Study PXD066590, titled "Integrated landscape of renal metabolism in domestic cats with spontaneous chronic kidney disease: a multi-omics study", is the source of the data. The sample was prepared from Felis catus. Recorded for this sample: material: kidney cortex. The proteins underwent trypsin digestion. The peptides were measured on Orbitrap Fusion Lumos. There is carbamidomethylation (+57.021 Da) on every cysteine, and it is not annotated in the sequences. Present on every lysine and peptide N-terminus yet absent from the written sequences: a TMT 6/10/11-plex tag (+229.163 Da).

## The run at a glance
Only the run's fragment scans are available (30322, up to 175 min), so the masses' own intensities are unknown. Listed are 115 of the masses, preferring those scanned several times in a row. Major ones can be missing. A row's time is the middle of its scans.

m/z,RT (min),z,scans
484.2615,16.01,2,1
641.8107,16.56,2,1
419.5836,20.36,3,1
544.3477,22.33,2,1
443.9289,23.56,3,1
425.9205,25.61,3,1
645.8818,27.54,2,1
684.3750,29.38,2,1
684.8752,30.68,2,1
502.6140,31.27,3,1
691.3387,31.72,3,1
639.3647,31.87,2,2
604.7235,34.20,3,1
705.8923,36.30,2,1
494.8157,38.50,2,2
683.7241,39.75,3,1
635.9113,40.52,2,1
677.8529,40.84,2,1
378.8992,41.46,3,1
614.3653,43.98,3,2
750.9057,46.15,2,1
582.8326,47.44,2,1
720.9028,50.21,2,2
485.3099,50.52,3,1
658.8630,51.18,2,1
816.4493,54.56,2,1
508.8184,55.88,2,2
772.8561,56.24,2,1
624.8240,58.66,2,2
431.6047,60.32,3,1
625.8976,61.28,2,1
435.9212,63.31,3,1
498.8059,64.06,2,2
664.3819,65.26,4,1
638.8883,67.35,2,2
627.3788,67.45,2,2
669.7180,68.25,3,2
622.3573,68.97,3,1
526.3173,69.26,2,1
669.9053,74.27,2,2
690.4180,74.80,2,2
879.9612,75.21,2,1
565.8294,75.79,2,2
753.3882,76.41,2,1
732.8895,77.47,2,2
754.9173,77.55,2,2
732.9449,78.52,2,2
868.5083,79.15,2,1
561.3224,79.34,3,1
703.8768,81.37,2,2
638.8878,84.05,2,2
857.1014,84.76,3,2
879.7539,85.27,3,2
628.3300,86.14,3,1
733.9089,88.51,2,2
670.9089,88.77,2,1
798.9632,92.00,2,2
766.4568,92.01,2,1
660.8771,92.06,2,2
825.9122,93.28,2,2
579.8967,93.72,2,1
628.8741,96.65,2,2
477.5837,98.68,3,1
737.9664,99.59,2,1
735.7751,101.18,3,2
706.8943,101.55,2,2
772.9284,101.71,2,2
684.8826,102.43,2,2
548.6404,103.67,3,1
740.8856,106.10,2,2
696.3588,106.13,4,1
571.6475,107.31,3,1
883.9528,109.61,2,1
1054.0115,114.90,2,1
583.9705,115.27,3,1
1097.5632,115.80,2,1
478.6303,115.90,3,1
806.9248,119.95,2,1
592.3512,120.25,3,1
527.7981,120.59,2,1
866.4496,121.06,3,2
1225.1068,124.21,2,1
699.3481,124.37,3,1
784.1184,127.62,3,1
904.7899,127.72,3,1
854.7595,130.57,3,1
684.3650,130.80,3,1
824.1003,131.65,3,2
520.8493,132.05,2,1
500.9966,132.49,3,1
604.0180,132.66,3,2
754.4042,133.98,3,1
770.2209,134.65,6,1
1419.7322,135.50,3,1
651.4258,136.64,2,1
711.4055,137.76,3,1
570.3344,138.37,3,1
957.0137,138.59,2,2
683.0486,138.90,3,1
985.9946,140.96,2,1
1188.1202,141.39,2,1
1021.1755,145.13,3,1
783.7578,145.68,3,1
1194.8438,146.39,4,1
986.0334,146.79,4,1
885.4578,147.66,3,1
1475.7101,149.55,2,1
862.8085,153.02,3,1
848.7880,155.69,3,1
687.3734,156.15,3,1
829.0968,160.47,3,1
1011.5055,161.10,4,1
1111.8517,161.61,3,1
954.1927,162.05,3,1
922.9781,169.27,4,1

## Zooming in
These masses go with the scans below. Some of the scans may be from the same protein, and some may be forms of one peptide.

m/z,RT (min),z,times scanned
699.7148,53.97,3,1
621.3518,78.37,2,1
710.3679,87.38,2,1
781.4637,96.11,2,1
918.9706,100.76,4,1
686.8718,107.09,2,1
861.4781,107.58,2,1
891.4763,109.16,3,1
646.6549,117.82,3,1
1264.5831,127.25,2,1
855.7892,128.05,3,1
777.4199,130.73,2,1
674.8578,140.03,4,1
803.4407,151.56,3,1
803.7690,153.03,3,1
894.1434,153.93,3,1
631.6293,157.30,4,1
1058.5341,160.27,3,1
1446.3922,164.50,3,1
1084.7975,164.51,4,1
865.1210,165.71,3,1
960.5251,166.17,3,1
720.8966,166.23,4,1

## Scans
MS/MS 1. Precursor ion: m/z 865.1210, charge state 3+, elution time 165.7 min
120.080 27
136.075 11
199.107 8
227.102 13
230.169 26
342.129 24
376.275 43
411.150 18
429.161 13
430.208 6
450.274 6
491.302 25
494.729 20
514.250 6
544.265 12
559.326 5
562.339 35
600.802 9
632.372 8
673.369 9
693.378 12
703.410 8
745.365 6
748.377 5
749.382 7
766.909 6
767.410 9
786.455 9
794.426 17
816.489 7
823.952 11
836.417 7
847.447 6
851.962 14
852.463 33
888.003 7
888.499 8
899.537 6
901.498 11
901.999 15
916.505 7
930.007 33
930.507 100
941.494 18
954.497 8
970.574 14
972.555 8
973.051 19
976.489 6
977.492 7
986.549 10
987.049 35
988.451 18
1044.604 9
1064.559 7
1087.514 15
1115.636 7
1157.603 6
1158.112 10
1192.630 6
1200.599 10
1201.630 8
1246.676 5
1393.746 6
Possible peptides:
1) QESGNNEVIFMALDLASLASVR (confidence 0.90)
Source protein: Dehydrogenase/reductase 13 (DHRS13, A0ABI8AM45)
Matched peaks: 120.080 (imm(F)) | 230.169 (intact tag) | 632.372 (y6) | 703.410 (y7) | 745.365 (b5) | 816.489 (y8) | 988.451 (b7) | 1044.604 (y10) | 1087.514 (b8) | 1115.636 (y11) | 1200.599 (b9) | 1246.676 (y12) | 1393.746 (y13)
Probable co-eluting peptide: ESLLEEFREVALGVGIPEDSIFTMADK, charge 4, m/z 864.21; its peaks: 376.275 (y1) | 491.302 (y2) | 559.326 (b3) | 562.339 (y3) | 693.378 (y4) | 794.426 (y5) | 930.507 (b6) | 941.494 (y6)

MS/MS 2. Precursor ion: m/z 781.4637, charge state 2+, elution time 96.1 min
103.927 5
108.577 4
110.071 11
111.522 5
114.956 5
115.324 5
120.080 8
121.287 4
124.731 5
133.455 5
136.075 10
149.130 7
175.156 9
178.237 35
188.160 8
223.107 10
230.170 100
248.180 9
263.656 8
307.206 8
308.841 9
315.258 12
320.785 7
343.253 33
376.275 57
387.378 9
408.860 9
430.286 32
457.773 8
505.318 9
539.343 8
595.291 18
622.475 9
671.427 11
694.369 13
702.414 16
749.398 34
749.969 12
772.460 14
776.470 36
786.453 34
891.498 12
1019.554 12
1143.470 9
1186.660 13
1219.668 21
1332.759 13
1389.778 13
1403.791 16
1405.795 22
Possible peptides:
1) LSLQDGTLEK (confidence 0.99)
Source protein: Spectrin repeat containing nuclear envelope protein 2 (SYNE2, A0ABI7ZTI8)
Matched peaks: 230.170 (intact tag) | 315.258 (a1) | 343.253 (b1) | 376.275 (y1) | 430.286 (b2) | 505.318 (y2) | 671.427 (b4) | 772.460 (p-H2O^2+) | 776.470 (y5) | 786.453 (b5) | 891.498 (y6) | 1019.554 (y7) | 1186.660 (b9) | 1219.668 (y9)

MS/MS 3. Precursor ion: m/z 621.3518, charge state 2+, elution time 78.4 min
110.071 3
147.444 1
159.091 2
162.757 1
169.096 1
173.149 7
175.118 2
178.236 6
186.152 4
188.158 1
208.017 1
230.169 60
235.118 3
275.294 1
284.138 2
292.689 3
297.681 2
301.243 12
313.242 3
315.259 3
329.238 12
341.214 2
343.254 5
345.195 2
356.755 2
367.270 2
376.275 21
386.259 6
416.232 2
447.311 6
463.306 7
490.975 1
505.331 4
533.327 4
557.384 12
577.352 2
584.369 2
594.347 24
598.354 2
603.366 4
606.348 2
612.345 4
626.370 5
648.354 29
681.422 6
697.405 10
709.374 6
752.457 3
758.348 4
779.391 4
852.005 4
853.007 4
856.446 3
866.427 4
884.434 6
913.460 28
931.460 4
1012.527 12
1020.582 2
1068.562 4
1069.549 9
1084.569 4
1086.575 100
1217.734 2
Possible peptides:
1) VGFDMSK (confidence 0.99)
Source protein: Sterol carrier protein 2 (SCP2, A0ABI7ZBT2)
Matched peaks: 230.169 (intact tag) | 301.243 (a1) | 329.238 (b1) | 376.275 (y1) | 386.259 (b2) | 463.306 (y2) | 505.331 (a3) | 533.327 (b3) | 594.347 (y3) | 612.345 (p-H2O^2+) | 648.354 (b4) | 709.374 (y4) | 779.391 (b5) | 856.446 (y5) | 866.427 (b6) | 913.460 (y6)

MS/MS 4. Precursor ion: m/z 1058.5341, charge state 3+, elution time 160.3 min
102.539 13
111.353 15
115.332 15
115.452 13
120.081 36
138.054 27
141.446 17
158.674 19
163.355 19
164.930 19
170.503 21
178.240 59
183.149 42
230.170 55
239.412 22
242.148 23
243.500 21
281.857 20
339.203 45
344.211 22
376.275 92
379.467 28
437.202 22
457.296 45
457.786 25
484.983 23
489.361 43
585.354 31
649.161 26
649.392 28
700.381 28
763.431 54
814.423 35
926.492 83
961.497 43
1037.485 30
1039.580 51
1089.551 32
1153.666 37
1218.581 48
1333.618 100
Possible peptides:
1) NLQDNFQEDPIQMSMIIYNCLK selected as M+1 (confidence 0.99)
Source protein: Signal transducer and activator of transcription (STAT1, A0ABI7ZKF4)
Matched peaks: 120.081 (imm(F)) | 230.170 (intact tag) | 242.148 (int(LQ)) | 339.203 (int(PIQ)) | 344.211 (b1) | 376.275 (y1) | 457.296 (b2) | 489.361 (y2) | 585.354 (b3) | 649.392 (y3) | 700.381 (b4) | 763.431 (y4) | 814.423 (b5) | 926.492 (y5) | 961.497 (b6) | 1039.580 (y6) | 1089.551 (b7) | 1218.581 (b8) | 1333.618 (b9)

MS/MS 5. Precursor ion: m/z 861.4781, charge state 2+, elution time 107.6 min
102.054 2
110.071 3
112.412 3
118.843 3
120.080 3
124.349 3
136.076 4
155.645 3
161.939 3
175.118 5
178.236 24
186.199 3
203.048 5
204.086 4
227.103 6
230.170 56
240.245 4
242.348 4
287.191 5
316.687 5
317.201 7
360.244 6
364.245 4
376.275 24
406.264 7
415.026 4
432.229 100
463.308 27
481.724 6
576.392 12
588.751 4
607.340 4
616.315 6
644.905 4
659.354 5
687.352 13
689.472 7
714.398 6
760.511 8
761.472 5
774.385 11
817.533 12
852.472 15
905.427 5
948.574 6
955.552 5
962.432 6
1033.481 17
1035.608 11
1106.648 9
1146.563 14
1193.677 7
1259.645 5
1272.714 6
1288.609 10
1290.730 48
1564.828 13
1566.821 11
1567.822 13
Possible peptides:
1) SDPSASMGALISK (confidence 0.99)
Source protein: Aldehyde dehydrogenase domain-containing protein (ALDH8A1, A0ABI7X8L8)
Matched peaks: 230.170 (intact tag) | 317.201 (b1) | 376.275 (y1) | 432.229 (b2) | 463.308 (y2) | 576.392 (y3) | 616.315 (b4) | 659.354 (a5) | 687.352 (b5) | 689.472 (y4) | 760.511 (y5) | 774.385 (b6) | 817.533 (y6) | 852.472 (p-H2O^2+) | 905.427 (b7) | 948.574 (y7) | 962.432 (b8) | 1033.481 (b9) | 1035.608 (y8) | 1106.648 (y9) | 1146.563 (b10) | 1193.677 (y10) | 1259.645 (b11) | 1272.714 (y11-H2O) | 1290.730 (y11)

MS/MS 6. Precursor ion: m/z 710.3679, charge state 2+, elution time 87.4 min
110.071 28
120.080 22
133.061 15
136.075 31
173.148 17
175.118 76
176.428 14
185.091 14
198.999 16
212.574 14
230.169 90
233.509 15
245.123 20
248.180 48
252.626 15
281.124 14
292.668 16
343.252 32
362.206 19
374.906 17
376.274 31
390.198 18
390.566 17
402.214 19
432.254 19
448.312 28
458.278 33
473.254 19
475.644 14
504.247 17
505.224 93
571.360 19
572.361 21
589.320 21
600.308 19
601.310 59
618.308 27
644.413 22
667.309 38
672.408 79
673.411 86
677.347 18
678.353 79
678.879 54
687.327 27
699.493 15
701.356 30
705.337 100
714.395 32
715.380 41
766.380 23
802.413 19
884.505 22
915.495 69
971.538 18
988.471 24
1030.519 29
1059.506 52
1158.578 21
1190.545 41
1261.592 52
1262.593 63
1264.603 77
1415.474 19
Possible peptides:
1) CDLSPWAVSR (confidence 0.99)
Source protein: Ras-related protein Rab (A0ABI7XWY8)
Matched peaks: 175.118 (y1) | 230.169 (intact tag) | 245.123 (y2-NH3) | 362.206 (a1) | 390.198 (b1) | 432.254 (y4) | 505.224 (b2) | 601.310 (y5-NH3) | 618.308 (b3) | 677.347 (a4) | 687.327 (b4-H2O) | 701.356 (p-H2O^2+) | 705.337 (b4) | 715.380 (y6) | 915.495 (y8) | 988.471 (b6) | 1030.519 (y9) | 1059.506 (b7) | 1158.578 (b8)

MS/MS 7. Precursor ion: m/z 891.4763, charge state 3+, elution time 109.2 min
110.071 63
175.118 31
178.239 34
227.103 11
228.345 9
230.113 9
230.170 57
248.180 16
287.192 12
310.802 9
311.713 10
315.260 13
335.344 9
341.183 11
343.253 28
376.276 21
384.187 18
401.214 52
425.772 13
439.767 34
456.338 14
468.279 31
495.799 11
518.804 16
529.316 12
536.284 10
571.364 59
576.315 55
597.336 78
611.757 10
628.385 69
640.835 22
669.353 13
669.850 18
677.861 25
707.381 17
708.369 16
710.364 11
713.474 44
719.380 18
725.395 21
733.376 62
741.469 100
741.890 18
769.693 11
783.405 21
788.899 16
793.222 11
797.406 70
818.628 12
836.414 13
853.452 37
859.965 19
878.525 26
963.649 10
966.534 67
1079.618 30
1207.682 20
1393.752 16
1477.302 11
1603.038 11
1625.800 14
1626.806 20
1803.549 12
Possible peptides:
1) IIDGIHGTDEGQQILQQPVPER (confidence 0.99)
Source protein: Nuclear mitotic apparatus protein 1 N-terminal hook domain-containing protein (NUMA1, A0ABI8A9V2)
Matched peaks: 110.071 (imm(H)) | 175.118 (y1) | 227.103 (int(PE)) | 230.170 (intact tag) | 315.260 (a1) | 343.253 (b1) | 384.187 (y3-NH3) | 401.214 (y3) | 439.767 (b6^2+) | 456.338 (b2) | 468.279 (b7^2+) | 518.804 (b8^2+) | 571.364 (b3) | 576.315 (b9^2+) | 597.336 (y5) | 628.385 (b4) | 640.835 (b10^2+) | 669.353 (b11^2+) | 669.850 (b11^2+ isotope) | 707.381 (y6-H2O) | 708.369 (y6-NH3) | 713.474 (a5) | 725.395 (y6) | 733.376 (b12^2+) | 741.469 (b5) | 788.899 (b13-NH3^2+) | 797.406 (b13^2+) | 853.452 (y7) | 878.525 (b6) | 966.534 (y8) | 1079.618 (y9) | 1207.682 (y10)

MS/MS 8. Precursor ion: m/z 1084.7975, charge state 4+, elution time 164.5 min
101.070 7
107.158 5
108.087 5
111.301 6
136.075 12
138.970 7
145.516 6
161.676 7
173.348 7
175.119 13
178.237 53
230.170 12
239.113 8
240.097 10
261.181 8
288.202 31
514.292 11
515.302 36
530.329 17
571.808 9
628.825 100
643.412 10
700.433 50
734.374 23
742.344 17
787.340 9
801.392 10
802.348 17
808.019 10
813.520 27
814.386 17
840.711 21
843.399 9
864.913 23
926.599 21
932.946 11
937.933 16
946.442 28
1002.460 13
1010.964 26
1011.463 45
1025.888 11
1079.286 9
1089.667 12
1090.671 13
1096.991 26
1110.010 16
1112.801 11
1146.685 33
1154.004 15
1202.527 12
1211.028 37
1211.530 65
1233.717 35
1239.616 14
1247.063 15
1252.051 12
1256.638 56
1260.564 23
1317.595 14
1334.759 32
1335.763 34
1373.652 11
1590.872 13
Possible peptides:
1) LGDLRNENDPNCTYEGDNNVLLQQTSGYLLGLLELR (confidence 0.99)
Source protein: Acyl-coenzyme A oxidase (ACOX3, A0ABI7Z2U2)
Matched peaks: 101.070 (imm(Q)) | 136.075 (imm(Y)) | 175.119 (y1) | 230.170 (intact tag) | 288.202 (y2) | 514.292 (b7^2+) | 515.302 (b3) | 530.329 (y4) | 628.825 (b9^2+) | 643.412 (y5) | 700.433 (y6) | 734.374 (b11^2+) | 813.520 (y7) | 814.386 (b12^2+) | 864.913 (b13^2+) | 926.599 (y8) | 937.933 (b14-NH3^2+) | 946.442 (b14^2+) | 1010.964 (b15^2+) | 1011.463 (b15^2+ isotope) | 1089.667 (y9) | 1090.671 (y9 isotope) | 1096.991 (b17^2+) | 1146.685 (y10) | 1154.004 (b18^2+) | 1202.527 (b19-NH3^2+) | 1211.028 (b19^2+) | 1211.530 (b19^2+ isotope) | 1233.717 (y11) | 1239.616 (b9-NH3) | 1252.051 (b20-NH3^2+) | 1256.638 (b9) | 1260.564 (b20^2+) | 1334.759 (y12) | 1335.763 (y12 isotope) | 1373.652 (b22^2+) | 1590.872 (y14)

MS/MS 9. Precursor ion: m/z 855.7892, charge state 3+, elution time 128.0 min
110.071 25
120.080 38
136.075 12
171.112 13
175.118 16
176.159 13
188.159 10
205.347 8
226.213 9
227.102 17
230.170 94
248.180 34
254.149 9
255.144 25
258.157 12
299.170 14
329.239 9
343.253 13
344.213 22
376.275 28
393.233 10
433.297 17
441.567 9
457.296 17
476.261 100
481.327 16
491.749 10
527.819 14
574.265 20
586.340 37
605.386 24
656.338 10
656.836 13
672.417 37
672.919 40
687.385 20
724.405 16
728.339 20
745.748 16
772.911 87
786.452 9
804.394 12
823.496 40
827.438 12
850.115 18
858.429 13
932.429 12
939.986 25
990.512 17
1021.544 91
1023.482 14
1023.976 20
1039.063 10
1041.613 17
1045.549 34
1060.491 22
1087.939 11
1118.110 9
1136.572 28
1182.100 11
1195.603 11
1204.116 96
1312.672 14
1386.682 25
Possible peptides:
1) NLETPQCKN(+0.98)GFLLDGFPR (confidence 0.80)
Source protein: Adenylate kinase 2, mitochondrial (AK2, A0ABI8AP21), if the peptide is right
Matched peaks: 120.080 (imm(F)) | 175.118 (y1) | 230.170 (intact tag) | 255.144 (y2-NH3) | 344.213 (b1) | 457.296 (b2) | 476.261 (y4) | 574.265 (y5-NH3) | 586.340 (b3) | 687.385 (b4) | 772.911 (b9^2+) | 827.438 (y12^2+) | 850.115 (p-NH3^3+) | 858.429 (int(PQCKN(+0.98))) | 939.986 (y14^2+) | 990.512 (y15^2+) | 1021.544 (y9) | 1045.549 (b14^2+) | 1136.572 (y10)

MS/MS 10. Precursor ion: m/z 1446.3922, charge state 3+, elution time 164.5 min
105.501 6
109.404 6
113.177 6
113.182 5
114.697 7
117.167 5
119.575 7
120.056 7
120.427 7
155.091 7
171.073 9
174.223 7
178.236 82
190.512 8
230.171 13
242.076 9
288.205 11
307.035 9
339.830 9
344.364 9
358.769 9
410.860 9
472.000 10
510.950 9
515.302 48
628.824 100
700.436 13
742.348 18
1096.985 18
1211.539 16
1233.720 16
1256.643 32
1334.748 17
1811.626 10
Possible peptides:
1) LGDLRNENDPNCTYEGDNN(+0.98)VLLQQTSGYLLGLLELR (confidence 0.35)
2) LGDLRNENDPNCTYEGDN(+0.98)NVLLQQTSGYLLGLLELR (confidence 0.15)
Source protein: Acyl-coenzyme A oxidase (ACOX3, A0ABI7Z2U2), if the peptide is right
Matched peaks (best match): 230.171 (intact tag) | 288.205 (y2) | 515.302 (b3) | 628.824 (b9^2+) | 700.436 (y6) | 1096.985 (b17^2+) | 1211.539 (b19^2+) | 1233.720 (y11) | 1256.643 (b9)

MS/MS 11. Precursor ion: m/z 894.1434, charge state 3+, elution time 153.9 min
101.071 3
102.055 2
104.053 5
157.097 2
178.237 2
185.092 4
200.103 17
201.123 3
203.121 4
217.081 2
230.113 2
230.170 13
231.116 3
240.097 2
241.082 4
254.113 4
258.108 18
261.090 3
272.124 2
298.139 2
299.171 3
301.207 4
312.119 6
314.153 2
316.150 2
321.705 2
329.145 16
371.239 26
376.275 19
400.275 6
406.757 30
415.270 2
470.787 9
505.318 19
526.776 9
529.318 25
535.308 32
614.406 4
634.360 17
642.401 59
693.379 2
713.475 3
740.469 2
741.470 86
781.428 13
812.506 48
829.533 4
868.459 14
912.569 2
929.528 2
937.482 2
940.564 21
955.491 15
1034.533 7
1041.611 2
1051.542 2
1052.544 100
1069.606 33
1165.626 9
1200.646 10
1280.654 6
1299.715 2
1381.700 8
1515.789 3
Possible peptides:
1) AVEIVAQEMVTDLPSSFEEK (confidence 0.99)
Source protein: Sterol carrier protein 2 (SCP2, A0ABI7ZBT2)
Matched peaks: 101.071 (imm(Q)) | 102.055 (imm(E)) | 104.053 (imm(M)) | 157.097 (int(PS-CO)) | 185.092 (int(PS)) | 200.103 (int(AQ)) | 201.123 (int(VT)) | 203.121 (int(MV-CO)) | 217.081 (int(TD)) | 230.113 (int(QE-CO)) | 230.170 (intact tag) | 231.116 (int(MV)) | 240.097 (int(QE-H2O)) | 254.113 (int(PSS-H2O)) | 258.108 (int(QE)) | 261.090 (int(EM)) | 272.124 (int(PSS)) | 298.139 (int(VTD-H2O)) | 299.171 (int(VAQ)) | 301.207 (b1) | 316.150 (int(VTD)) | 329.145 (int(AQE)) | 376.275 (y1) | 400.275 (b2) | 505.318 (y2) | 526.776 (y7^2+) | 529.318 (b3) | 614.406 (a4) | 634.360 (y3) | 642.401 (b4) | 713.475 (a5) | 741.470 (b5) | 781.428 (y4) | 812.506 (b6) | 868.459 (y5) | 912.569 (a7) | 937.482 (y6-H2O) | 940.564 (b7) | 955.491 (y6) | 1034.533 (y7-H2O) | 1041.611 (a8) | 1052.544 (y7) | 1069.606 (b8) | 1165.626 (y8) | 1200.646 (b9) | 1280.654 (y9) | 1299.715 (b10) | 1381.700 (y10) | 1515.789 (b12)

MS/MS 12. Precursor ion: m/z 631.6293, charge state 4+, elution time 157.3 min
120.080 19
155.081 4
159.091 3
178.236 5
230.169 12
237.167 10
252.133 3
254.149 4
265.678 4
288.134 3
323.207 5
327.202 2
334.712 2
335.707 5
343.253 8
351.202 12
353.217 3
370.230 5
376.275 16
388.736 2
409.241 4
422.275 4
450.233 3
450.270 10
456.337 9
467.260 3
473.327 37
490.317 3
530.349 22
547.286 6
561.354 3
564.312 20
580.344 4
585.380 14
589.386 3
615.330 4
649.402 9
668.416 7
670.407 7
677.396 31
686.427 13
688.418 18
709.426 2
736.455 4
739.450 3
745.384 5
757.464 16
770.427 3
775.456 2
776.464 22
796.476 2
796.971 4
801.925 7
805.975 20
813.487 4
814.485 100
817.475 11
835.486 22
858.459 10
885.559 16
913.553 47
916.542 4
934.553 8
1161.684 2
Possible peptides:
1) LLETAGVPPGVVNIVFGTGPK (confidence 0.99)
Source protein: Aldehyde dehydrogenase domain-containing protein (ALDH8A1, A0ABI7X8L8)
Matched peaks: 120.080 (imm(F)) | 155.081 (int(PG)) | 230.169 (intact tag) | 237.167 (y2^2+) | 252.133 (int(PPG)) | 254.149 (int(GVP)) | 265.678 (y3^2+) | 327.202 (int(VNI)) | 335.707 (y5-H2O^2+) | 343.253 (b1) | 351.202 (int(GVPP)) | 353.217 (int(PGVV)) | 376.275 (y1) | 409.241 (y6-H2O^2+) | 450.270 (int(PPGVV)) | 456.337 (b2) | 467.260 (int(PGVVN)) | 473.327 (y2) | 530.349 (y3) | 564.312 (int(PPGVVN)) | 580.344 (int(PGVVNI)) | 585.380 (b3) | 668.416 (b4-H2O) | 670.407 (y5-H2O) | 686.427 (b4) | 688.418 (y5) | 739.450 (b5-H2O) | 757.464 (b5) | 796.476 (b6-H2O) | 796.971 (y14-H2O^2+) | 805.975 (y14^2+) | 814.485 (b6) | 817.475 (y6-H2O) | 835.486 (y6) | 885.559 (a7) | 913.553 (b7) | 916.542 (y7-H2O) | 934.553 (y7) | 1161.684 (y9)

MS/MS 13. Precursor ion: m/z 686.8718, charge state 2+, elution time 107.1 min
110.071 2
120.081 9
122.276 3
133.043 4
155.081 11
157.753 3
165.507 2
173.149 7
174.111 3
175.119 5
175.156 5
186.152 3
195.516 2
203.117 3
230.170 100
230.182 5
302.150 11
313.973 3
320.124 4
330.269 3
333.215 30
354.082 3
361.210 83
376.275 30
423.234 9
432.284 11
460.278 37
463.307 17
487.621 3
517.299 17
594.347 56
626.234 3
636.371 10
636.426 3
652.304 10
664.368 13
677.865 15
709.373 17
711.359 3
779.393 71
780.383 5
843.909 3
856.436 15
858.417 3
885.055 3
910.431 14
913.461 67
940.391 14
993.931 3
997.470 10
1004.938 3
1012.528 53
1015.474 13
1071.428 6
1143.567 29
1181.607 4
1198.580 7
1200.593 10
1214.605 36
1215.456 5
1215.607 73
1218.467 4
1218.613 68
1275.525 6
Against scan 3, the neutral mass is about 131.04 Da heavier. Shared peaks include that scan's y1, y2, y3, y4, y5 and y6. Shifted by that mass: that scan's b1 to 460.278 (b2 here), b2 to 517.299 (b3 here), b3 to 664.368 (b4 here), b4 to 779.393 (b5 here), b5 to 910.431 (b6 here).
Possible peptides:
1) MVGFDMSK (confidence 0.99)
Source protein: Sterol carrier protein 2 (SCP2, A0ABI7ZBT2)
Matched peaks: 120.081 (imm(F)) | 230.170 (intact tag) | 320.124 (int(GFD)) | 333.215 (a1) | 361.210 (b1) | 376.275 (y1) | 432.284 (a2) | 460.278 (b2) | 463.307 (y2) | 517.299 (b3) | 594.347 (y3) | 636.371 (a4) | 664.368 (b4) | 677.865 (p-H2O^2+) | 709.373 (y4) | 779.393 (b5) | 780.383 (b5 isotope) | 856.436 (y5) | 910.431 (b6) | 913.461 (y6) | 997.470 (b7) | 1012.528 (y7)

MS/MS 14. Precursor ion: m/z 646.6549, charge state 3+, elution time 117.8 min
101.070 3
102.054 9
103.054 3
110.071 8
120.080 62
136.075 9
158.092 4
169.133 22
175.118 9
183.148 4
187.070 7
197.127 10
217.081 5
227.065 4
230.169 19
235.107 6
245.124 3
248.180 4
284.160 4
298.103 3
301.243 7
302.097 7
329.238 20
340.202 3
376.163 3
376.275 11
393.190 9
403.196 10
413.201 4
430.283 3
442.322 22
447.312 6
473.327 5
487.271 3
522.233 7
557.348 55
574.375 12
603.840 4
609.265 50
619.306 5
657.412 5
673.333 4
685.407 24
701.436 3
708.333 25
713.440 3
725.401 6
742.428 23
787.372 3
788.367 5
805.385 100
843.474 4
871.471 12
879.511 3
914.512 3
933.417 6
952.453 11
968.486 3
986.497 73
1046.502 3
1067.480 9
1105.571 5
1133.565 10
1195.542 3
Possible peptides:
1) VLDQGEDFPVSEMSR (confidence 0.99)
Source protein: Endoplasmic reticulum resident protein 29 (ERP29, A0ABI8AEB0)
Matched peaks: 101.070 (imm(Q)) | 102.054 (imm(E)) | 120.080 (imm(F)) | 158.092 (y1-NH3) | 169.133 (int(PV-CO)) | 175.118 (y1) | 187.070 (int(GE)) | 197.127 (int(PV)) | 217.081 (int(SE)) | 230.169 (intact tag) | 245.124 (y2-NH3) | 284.160 (int(PVS)) | 301.243 (a1) | 302.097 (int(GED)) | 329.238 (b1) | 376.163 (y3-NH3) | 393.190 (y3) | 403.196 (y7^2+) | 413.201 (int(PVSE)) | 442.322 (b2) | 522.233 (y4) | 557.348 (b3) | 609.265 (y5) | 657.412 (a4) | 685.407 (b4) | 708.333 (y6) | 725.401 (b5-NH3) | 742.428 (b5) | 787.372 (y7-H2O) | 805.385 (y7) | 843.474 (a6) | 871.471 (b6) | 952.453 (y8) | 968.486 (b7-H2O) | 986.497 (b7) | 1067.480 (y9) | 1105.571 (a8) | 1133.565 (b8)

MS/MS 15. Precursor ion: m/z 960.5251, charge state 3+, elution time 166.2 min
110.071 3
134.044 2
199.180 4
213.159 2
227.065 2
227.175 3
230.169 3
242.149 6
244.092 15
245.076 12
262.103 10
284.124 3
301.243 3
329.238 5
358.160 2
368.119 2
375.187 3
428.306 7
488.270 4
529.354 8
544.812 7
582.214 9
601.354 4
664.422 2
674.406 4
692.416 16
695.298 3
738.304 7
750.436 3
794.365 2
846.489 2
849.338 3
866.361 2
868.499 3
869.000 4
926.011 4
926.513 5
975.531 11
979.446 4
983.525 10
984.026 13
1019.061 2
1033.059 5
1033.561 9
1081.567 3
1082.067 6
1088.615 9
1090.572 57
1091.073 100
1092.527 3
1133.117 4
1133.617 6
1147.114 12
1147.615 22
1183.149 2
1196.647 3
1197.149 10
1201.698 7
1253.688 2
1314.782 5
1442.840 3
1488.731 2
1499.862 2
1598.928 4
Possible peptides:
1) VVTYPGELLLQGVHDDVDIVLLQD (confidence 0.99)
Source protein: Costars family protein ABRACL (ABRACL, A0ABI7X2B7)
Matched peaks: 110.071 (imm(H)) | 134.044 (y1) | 199.180 (int(LL-CO)) | 213.159 (int(IV)) | 227.175 (int(LL)) | 230.169 (intact tag) | 242.149 (int(LQ)) | 244.092 (y2-H2O) | 245.076 (y2-NH3) | 262.103 (y2) | 284.124 (int(PGE)) | 301.243 (a1) | 329.238 (b1) | 358.160 (y3-NH3) | 368.119 (int(HDD)) | 375.187 (y3) | 428.306 (b2) | 488.270 (y4) | 529.354 (b3) | 664.422 (a4) | 674.406 (b4-H2O) | 692.416 (b4) | 846.489 (b6) | 868.499 (b14^2+) | 869.000 (b14^2+ isotope) | 926.011 (b15^2+) | 926.513 (b15^2+ isotope) | 975.531 (b7) | 983.525 (b16^2+) | 984.026 (b16^2+ isotope) | 1033.059 (b17^2+) | 1033.561 (b17^2+ isotope) | 1081.567 (b18-H2O^2+) | 1082.067 (b18-NH3^2+) | 1088.615 (b8) | 1090.572 (b18^2+) | 1091.073 (b18^2+ isotope) | 1147.114 (b19^2+) | 1147.615 (b19^2+ isotope) | 1196.647 (b20^2+) | 1201.698 (b9) | 1314.782 (b10) | 1442.840 (b11) | 1499.862 (b12) | 1598.928 (b13)

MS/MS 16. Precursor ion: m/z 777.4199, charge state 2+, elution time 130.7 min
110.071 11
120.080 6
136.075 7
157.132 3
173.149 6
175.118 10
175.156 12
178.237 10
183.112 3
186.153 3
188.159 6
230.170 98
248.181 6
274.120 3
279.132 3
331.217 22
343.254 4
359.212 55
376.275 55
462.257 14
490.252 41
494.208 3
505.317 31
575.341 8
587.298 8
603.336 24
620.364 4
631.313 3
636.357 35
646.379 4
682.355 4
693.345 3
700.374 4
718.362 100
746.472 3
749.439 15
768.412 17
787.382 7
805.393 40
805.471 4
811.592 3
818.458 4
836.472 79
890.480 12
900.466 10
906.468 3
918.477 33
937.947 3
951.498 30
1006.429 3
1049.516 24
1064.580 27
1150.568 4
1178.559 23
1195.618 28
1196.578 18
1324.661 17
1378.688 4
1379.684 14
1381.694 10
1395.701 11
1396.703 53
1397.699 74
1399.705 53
Possible peptides:
1) EMLDSLMEK (confidence 0.99)
Source protein: Adenylate kinase 2, mitochondrial (AK2, A0ABI8AP21)
Matched peaks: 230.170 (intact tag) | 331.217 (a1) | 359.212 (b1) | 376.275 (y1) | 462.257 (a2) | 490.252 (b2) | 505.317 (y2) | 575.341 (a3) | 603.336 (b3) | 636.357 (y3) | 718.362 (b4) | 749.439 (y4) | 768.412 (p-H2O^2+) | 787.382 (b5-H2O) | 805.393 (b5) | 818.458 (y5-H2O) | 836.472 (y5) | 890.480 (a6) | 900.466 (b6-H2O) | 918.477 (b6) | 951.498 (y6) | 1049.516 (b7) | 1064.580 (y7) | 1150.568 (a8) | 1178.559 (b8) | 1195.618 (y8)

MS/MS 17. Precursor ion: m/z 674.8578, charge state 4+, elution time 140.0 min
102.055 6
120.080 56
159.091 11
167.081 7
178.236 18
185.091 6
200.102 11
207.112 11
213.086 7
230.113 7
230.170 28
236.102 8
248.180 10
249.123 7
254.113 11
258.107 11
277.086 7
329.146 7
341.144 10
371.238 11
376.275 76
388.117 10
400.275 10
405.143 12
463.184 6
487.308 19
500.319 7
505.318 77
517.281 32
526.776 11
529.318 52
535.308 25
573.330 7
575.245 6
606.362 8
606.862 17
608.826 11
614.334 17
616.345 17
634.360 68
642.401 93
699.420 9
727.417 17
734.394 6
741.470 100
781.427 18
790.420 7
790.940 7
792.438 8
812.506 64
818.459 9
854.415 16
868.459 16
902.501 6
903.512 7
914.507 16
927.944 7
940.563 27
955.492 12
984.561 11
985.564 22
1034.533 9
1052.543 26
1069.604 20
Against scan 11, this peptide measures about 15.99 Da heavier. Shared peaks include that scan's y1, y2, y3, y4, y5, y6, y7 and y7^2+.
Possible peptides:
1) AVEIVAQEM(+15.99)VTDLPSSFEEK (confidence 0.99)
Source protein: Sterol carrier protein 2 (SCP2, A0ABI7ZBT2)
Matched peaks: 102.055 (imm(E)) | 120.080 (imm(F)) | 167.081 (int(PS-H2O)) | 185.091 (int(PS)) | 200.102 (int(AQ)) | 230.113 (int(QE-CO)) | 230.170 (intact tag) | 258.107 (int(QE)) | 277.086 (int(EM(+15.99))) | 329.146 (int(AQE)) | 376.275 (y1) | 400.275 (b2) | 405.143 (int(QEM(+15.99))) | 463.184 (int(M(+15.99)VTD)) | 487.308 (y2-H2O) | 505.318 (y2) | 526.776 (y7^2+) | 529.318 (b3) | 616.345 (y3-H2O) | 634.360 (y3) | 642.401 (b4) | 741.470 (b5) | 781.427 (y4) | 812.506 (b6) | 868.459 (y5) | 940.563 (b7) | 955.492 (y6) | 1034.533 (y7-H2O) | 1052.543 (y7) | 1069.604 (b8)

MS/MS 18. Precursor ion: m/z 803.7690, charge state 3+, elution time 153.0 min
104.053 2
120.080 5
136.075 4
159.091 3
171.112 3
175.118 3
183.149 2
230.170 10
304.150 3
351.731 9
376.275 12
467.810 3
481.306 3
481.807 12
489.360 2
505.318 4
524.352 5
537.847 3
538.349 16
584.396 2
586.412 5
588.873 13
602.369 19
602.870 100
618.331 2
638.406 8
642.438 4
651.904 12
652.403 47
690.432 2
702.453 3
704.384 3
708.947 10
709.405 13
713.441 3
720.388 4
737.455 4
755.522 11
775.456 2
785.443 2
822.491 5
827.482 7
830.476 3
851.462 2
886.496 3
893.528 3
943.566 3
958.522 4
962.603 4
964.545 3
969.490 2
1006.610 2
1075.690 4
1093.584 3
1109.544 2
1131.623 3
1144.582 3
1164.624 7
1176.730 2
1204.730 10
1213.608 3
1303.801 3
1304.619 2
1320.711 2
Possible peptides:
1) QLIQ(+0.98)GGMADCVLALGFEK (confidence 0.85)
2) Q(+0.98)LIQGGMADCVLALGFEK (confidence 0.15)
The site of the modification is ambiguous.
Source protein: Sterol carrier protein 2 (SCP2, A0ABI7ZBT2)
Matched peaks (best match): 104.053 (imm(M)) | 120.080 (imm(F)) | 230.170 (intact tag) | 376.275 (y1) | 505.318 (y2) | 584.396 (b3) | 709.405 (y4) | 713.441 (b4) | 822.491 (y5) | 827.482 (b6) | 893.528 (y6) | 958.522 (b7) | 1006.610 (y7) | 1144.582 (b9) | 1304.619 (b10)

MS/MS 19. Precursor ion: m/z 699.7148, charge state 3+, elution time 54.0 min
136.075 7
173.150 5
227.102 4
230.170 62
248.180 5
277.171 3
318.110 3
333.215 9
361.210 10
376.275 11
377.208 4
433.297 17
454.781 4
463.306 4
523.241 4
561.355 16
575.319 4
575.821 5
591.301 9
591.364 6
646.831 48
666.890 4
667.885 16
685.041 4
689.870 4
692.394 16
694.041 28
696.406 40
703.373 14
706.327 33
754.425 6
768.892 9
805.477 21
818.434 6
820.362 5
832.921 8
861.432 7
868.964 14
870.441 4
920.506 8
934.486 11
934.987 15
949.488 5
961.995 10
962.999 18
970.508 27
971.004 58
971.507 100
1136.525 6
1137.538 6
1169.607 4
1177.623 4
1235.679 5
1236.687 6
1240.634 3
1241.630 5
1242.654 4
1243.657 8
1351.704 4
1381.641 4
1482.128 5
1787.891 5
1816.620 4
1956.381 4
Possible peptides:
1) MTEDNKDLMQGK (confidence 0.99)
Source protein: Protein disulfide-isomerase (PDIA3, A0ABI8ACP4)
Matched peaks: 230.170 (intact tag) | 333.215 (a1) | 361.210 (b1) | 376.275 (y1) | 433.297 (y2) | 561.355 (y3) | 591.301 (b3) | 646.831 (b7^2+) | 692.394 (y4) | 694.041 (p-NH3^3+) | 696.406 (y8^2+) | 703.373 (b8^2+) | 706.327 (b4) | 768.892 (b9^2+) | 805.477 (y5) | 818.434 (y10^2+) | 820.362 (b5) | 832.921 (b10^2+) | 861.432 (b11^2+) | 868.964 (y11^2+) | 920.506 (y6) | 1177.623 (b6)

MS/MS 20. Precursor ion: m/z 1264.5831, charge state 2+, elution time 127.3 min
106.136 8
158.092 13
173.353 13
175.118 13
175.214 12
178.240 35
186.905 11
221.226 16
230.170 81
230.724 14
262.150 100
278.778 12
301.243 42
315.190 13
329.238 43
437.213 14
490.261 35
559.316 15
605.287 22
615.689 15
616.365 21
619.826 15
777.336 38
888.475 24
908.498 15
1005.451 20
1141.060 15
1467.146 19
Possible peptides:
1) VWTSGQVEEYDLDGDDIN(+0.98)SR (confidence 0.40)
Source protein: Aquaporin-1 (AQP1, A0ABI7XLC5), if the peptide is right
Matched peaks: 158.092 (y1-NH3) | 175.118 (y1) | 230.170 (intact tag) | 262.150 (y2) | 301.243 (a1) | 329.238 (b1) | 490.261 (y4) | 605.287 (y5) | 616.365 (b3) | 777.336 (y7) | 888.475 (b6) | 1005.451 (y9)

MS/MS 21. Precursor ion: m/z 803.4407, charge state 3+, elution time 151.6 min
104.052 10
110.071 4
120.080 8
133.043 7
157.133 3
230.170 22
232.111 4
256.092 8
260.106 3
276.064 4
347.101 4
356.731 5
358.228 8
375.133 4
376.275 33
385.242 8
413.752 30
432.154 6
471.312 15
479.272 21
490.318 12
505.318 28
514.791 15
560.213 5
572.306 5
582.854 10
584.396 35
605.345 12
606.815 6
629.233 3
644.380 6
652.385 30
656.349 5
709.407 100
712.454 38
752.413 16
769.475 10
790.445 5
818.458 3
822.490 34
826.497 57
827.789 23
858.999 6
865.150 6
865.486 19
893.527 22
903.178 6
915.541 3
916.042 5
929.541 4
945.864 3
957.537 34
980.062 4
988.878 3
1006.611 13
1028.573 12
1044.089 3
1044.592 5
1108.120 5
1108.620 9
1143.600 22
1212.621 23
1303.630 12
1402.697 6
Compared with scan 18, the neutral mass is about 0.98 Da lighter. Shared peaks include scan 18's b3, y1, y2, y4, y5, y6 and y7. Moved by the same mass: that scan's b4 to 712.454, b6 to 826.497, b7 to 957.537, b9 to 1143.600, b10 to 1303.630.
Possible peptides:
1) QLIQGGMADCVLALGFEK (confidence 0.99)
Source protein: Sterol carrier protein 2 (SCP2, A0ABI7ZBT2)
Matched peaks: 104.052 (imm(M)) | 120.080 (imm(F)) | 133.043 (imm(C(cam))) | 230.170 (intact tag) | 232.111 (int(CV-CO)) | 260.106 (int(CV)) | 276.064 (int(DC)) | 347.101 (int(ADC)) | 358.228 (b1) | 375.133 (int(DCV)) | 376.275 (y1) | 471.312 (b2) | 505.318 (y2) | 584.396 (b3) | 652.385 (y3) | 709.407 (y4) | 712.454 (b4) | 769.475 (b5) | 822.490 (y5) | 826.497 (b6) | 893.527 (y6) | 929.541 (a7) | 957.537 (b7) | 1006.611 (y7) | 1028.573 (b8) | 1143.600 (b9) | 1303.630 (b10) | 1402.697 (b11)

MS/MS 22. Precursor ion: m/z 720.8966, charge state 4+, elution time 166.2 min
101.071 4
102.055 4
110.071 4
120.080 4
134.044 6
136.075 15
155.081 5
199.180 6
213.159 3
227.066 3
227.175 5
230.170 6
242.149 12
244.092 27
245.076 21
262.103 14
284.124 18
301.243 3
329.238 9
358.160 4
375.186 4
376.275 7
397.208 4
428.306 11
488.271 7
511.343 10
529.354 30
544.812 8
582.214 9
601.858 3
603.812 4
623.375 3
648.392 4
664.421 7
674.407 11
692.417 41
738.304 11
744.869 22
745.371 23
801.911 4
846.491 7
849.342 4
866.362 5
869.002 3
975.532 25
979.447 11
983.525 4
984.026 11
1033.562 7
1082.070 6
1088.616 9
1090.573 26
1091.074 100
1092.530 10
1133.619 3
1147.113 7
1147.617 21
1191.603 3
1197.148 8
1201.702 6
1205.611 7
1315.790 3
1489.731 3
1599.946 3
Possible peptides:
1) VVTYPGELLLQGVHDDVDIVLLQD selected as M+1 (confidence 0.98)
Source protein: Costars family protein ABRACL (ABRACL, A0ABI7X2B7)
Matched peaks: 101.071 (imm(Q)) | 102.055 (imm(E)) | 110.071 (imm(H)) | 134.044 (y1) | 136.075 (imm(Y)) | 155.081 (int(PG)) | 199.180 (int(LL-CO)) | 213.159 (int(IV)) | 227.175 (int(LL)) | 230.170 (intact tag) | 242.149 (int(LQ)) | 244.092 (y2-H2O) | 245.076 (y2-NH3) | 262.103 (y2) | 284.124 (int(PGE)) | 301.243 (a1) | 329.238 (b1) | 358.160 (y3-NH3) | 375.186 (y3) | 397.208 (int(PGEL)) | 428.306 (b2) | 488.271 (y4) | 511.343 (b3-H2O) | 529.354 (b3) | 623.375 (int(PGELLL)) | 664.421 (a4) | 674.407 (b4-H2O) | 692.417 (b4) | 846.491 (b6) | 975.532 (b7) | 983.525 (b16^2+) | 984.026 (b16^2+ isotope) | 1088.616 (b8) | 1090.573 (b18^2+) | 1091.074 (b18^2+ isotope) | 1147.113 (b19^2+) | 1147.617 (b19^2+ isotope) | 1201.702 (b9)

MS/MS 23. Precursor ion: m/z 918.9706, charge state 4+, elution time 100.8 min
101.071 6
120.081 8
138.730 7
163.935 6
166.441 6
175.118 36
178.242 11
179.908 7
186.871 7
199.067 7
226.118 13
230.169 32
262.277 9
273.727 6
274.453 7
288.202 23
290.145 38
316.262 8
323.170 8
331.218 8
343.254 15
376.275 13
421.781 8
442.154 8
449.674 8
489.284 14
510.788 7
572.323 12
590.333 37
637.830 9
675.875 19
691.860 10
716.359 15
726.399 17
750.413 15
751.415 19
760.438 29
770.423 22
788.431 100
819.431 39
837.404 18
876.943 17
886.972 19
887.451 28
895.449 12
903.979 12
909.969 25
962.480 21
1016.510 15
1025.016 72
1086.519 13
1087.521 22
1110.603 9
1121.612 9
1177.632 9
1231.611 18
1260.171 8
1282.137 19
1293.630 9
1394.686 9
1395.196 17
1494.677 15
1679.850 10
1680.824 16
Possible peptides:
1) TASTPTPPQTGGGLEPQAN(+0.98)GETPQVAVVVRPDDR (confidence 0.90)
Source protein: Eukaryotic translation initiation factor 4 gamma 1 (EIF4G1, A0ABI7YJP0)
Matched peaks: 101.071 (imm(Q)) | 175.118 (y1) | 226.118 (int(PQ)) | 230.169 (intact tag) | 290.145 (y2) | 323.170 (int(PPQ)) | 331.218 (b1) | 489.284 (b3) | 572.323 (b4-H2O) | 590.333 (b4) | 675.875 (y12^2+) | 726.399 (y13^2+) | 760.438 (a6) | 770.423 (b6-H2O) | 788.431 (b6) | 819.431 (y15^2+) | 876.943 (y16^2+) | 962.480 (y28^3+) | 1016.510 (y19-NH3^2+) | 1025.016 (y19^2+) | 1110.603 (b9) | 1231.611 (y24^2+) | 1282.137 (y25^2+) | 1394.686 (y27^2+) | 1395.196 (y27^2+ isotope)

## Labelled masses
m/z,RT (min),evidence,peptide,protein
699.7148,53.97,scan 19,MTEDNKDLMQGK,PDIA3
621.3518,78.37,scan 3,VGFDMSK,SCP2
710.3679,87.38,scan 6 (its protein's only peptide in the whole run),CDLSPWAVSR,Ras-related protein Rab (A0ABI7XWY8) (rests on one peptide)
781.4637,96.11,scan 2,LSLQDGTLEK,SYNE2
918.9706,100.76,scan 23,TASTPTPPQTGGGLEPQAN(+0.98)GETPQVAVVVRPDDR,EIF4G1
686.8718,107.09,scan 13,MVGFDMSK,SCP2
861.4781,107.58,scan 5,SDPSASMGALISK,ALDH8A1
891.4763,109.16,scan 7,IIDGIHGTDEGQQILQQPVPER,NUMA1
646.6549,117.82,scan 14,VLDQGEDFPVSEMSR,ERP29
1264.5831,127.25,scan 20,VWTSGQVEEYDLDGDDIN(+0.98)SR (only a guess),"AQP1, if the peptide is right"
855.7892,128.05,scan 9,NLETPQCKN(+0.98)GFLLDGFPR (uncertain),"AK2, if the peptide is right"
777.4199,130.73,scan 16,EMLDSLMEK,AK2
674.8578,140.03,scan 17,AVEIVAQEM(+15.99)VTDLPSSFEEK,SCP2
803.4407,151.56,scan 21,QLIQGGMADCVLALGFEK,SCP2
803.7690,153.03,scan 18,QLIQ(+0.98)GGMADCVLALGFEK (site uncertain),SCP2
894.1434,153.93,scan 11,AVEIVAQEMVTDLPSSFEEK,SCP2
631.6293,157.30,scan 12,LLETAGVPPGVVNIVFGTGPK,ALDH8A1
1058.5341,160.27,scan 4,NLQDNFQEDPIQMSMIIYNCLK selected as M+1,STAT1
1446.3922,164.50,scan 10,LGDLRNENDPNCTYEGDNN(+0.98)VLLQQTSGYLLGLLELR (only a guess),"ACOX3, if the peptide is right"
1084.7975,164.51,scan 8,LGDLRNENDPNCTYEGDNNVLLQQTSGYLLGLLELR,ACOX3
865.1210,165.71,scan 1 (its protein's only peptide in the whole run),QESGNNEVIFMALDLASLASVR,DHRS13 (rests on one peptide)
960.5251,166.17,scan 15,VVTYPGELLLQGVHDDVDIVLLQD,ABRACL
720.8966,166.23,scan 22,VVTYPGELLLQGVHDDVDIVLLQD selected as M+1,ABRACL

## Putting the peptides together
- Scans 3, 11, 13, 17, 18 and 21: 4 peptides of Sterol carrier protein 2 (SCP2, A0ABI7ZBT2). These scans cover residues 120-137, 269-288 and 293-300 of its 562 residues.
- Scans 5 and 12: 2 peptides of Aldehyde dehydrogenase domain-containing protein (ALDH8A1, A0ABI7X8L8). These scans cover residues 224-244 and 351-363 of its 518 residues.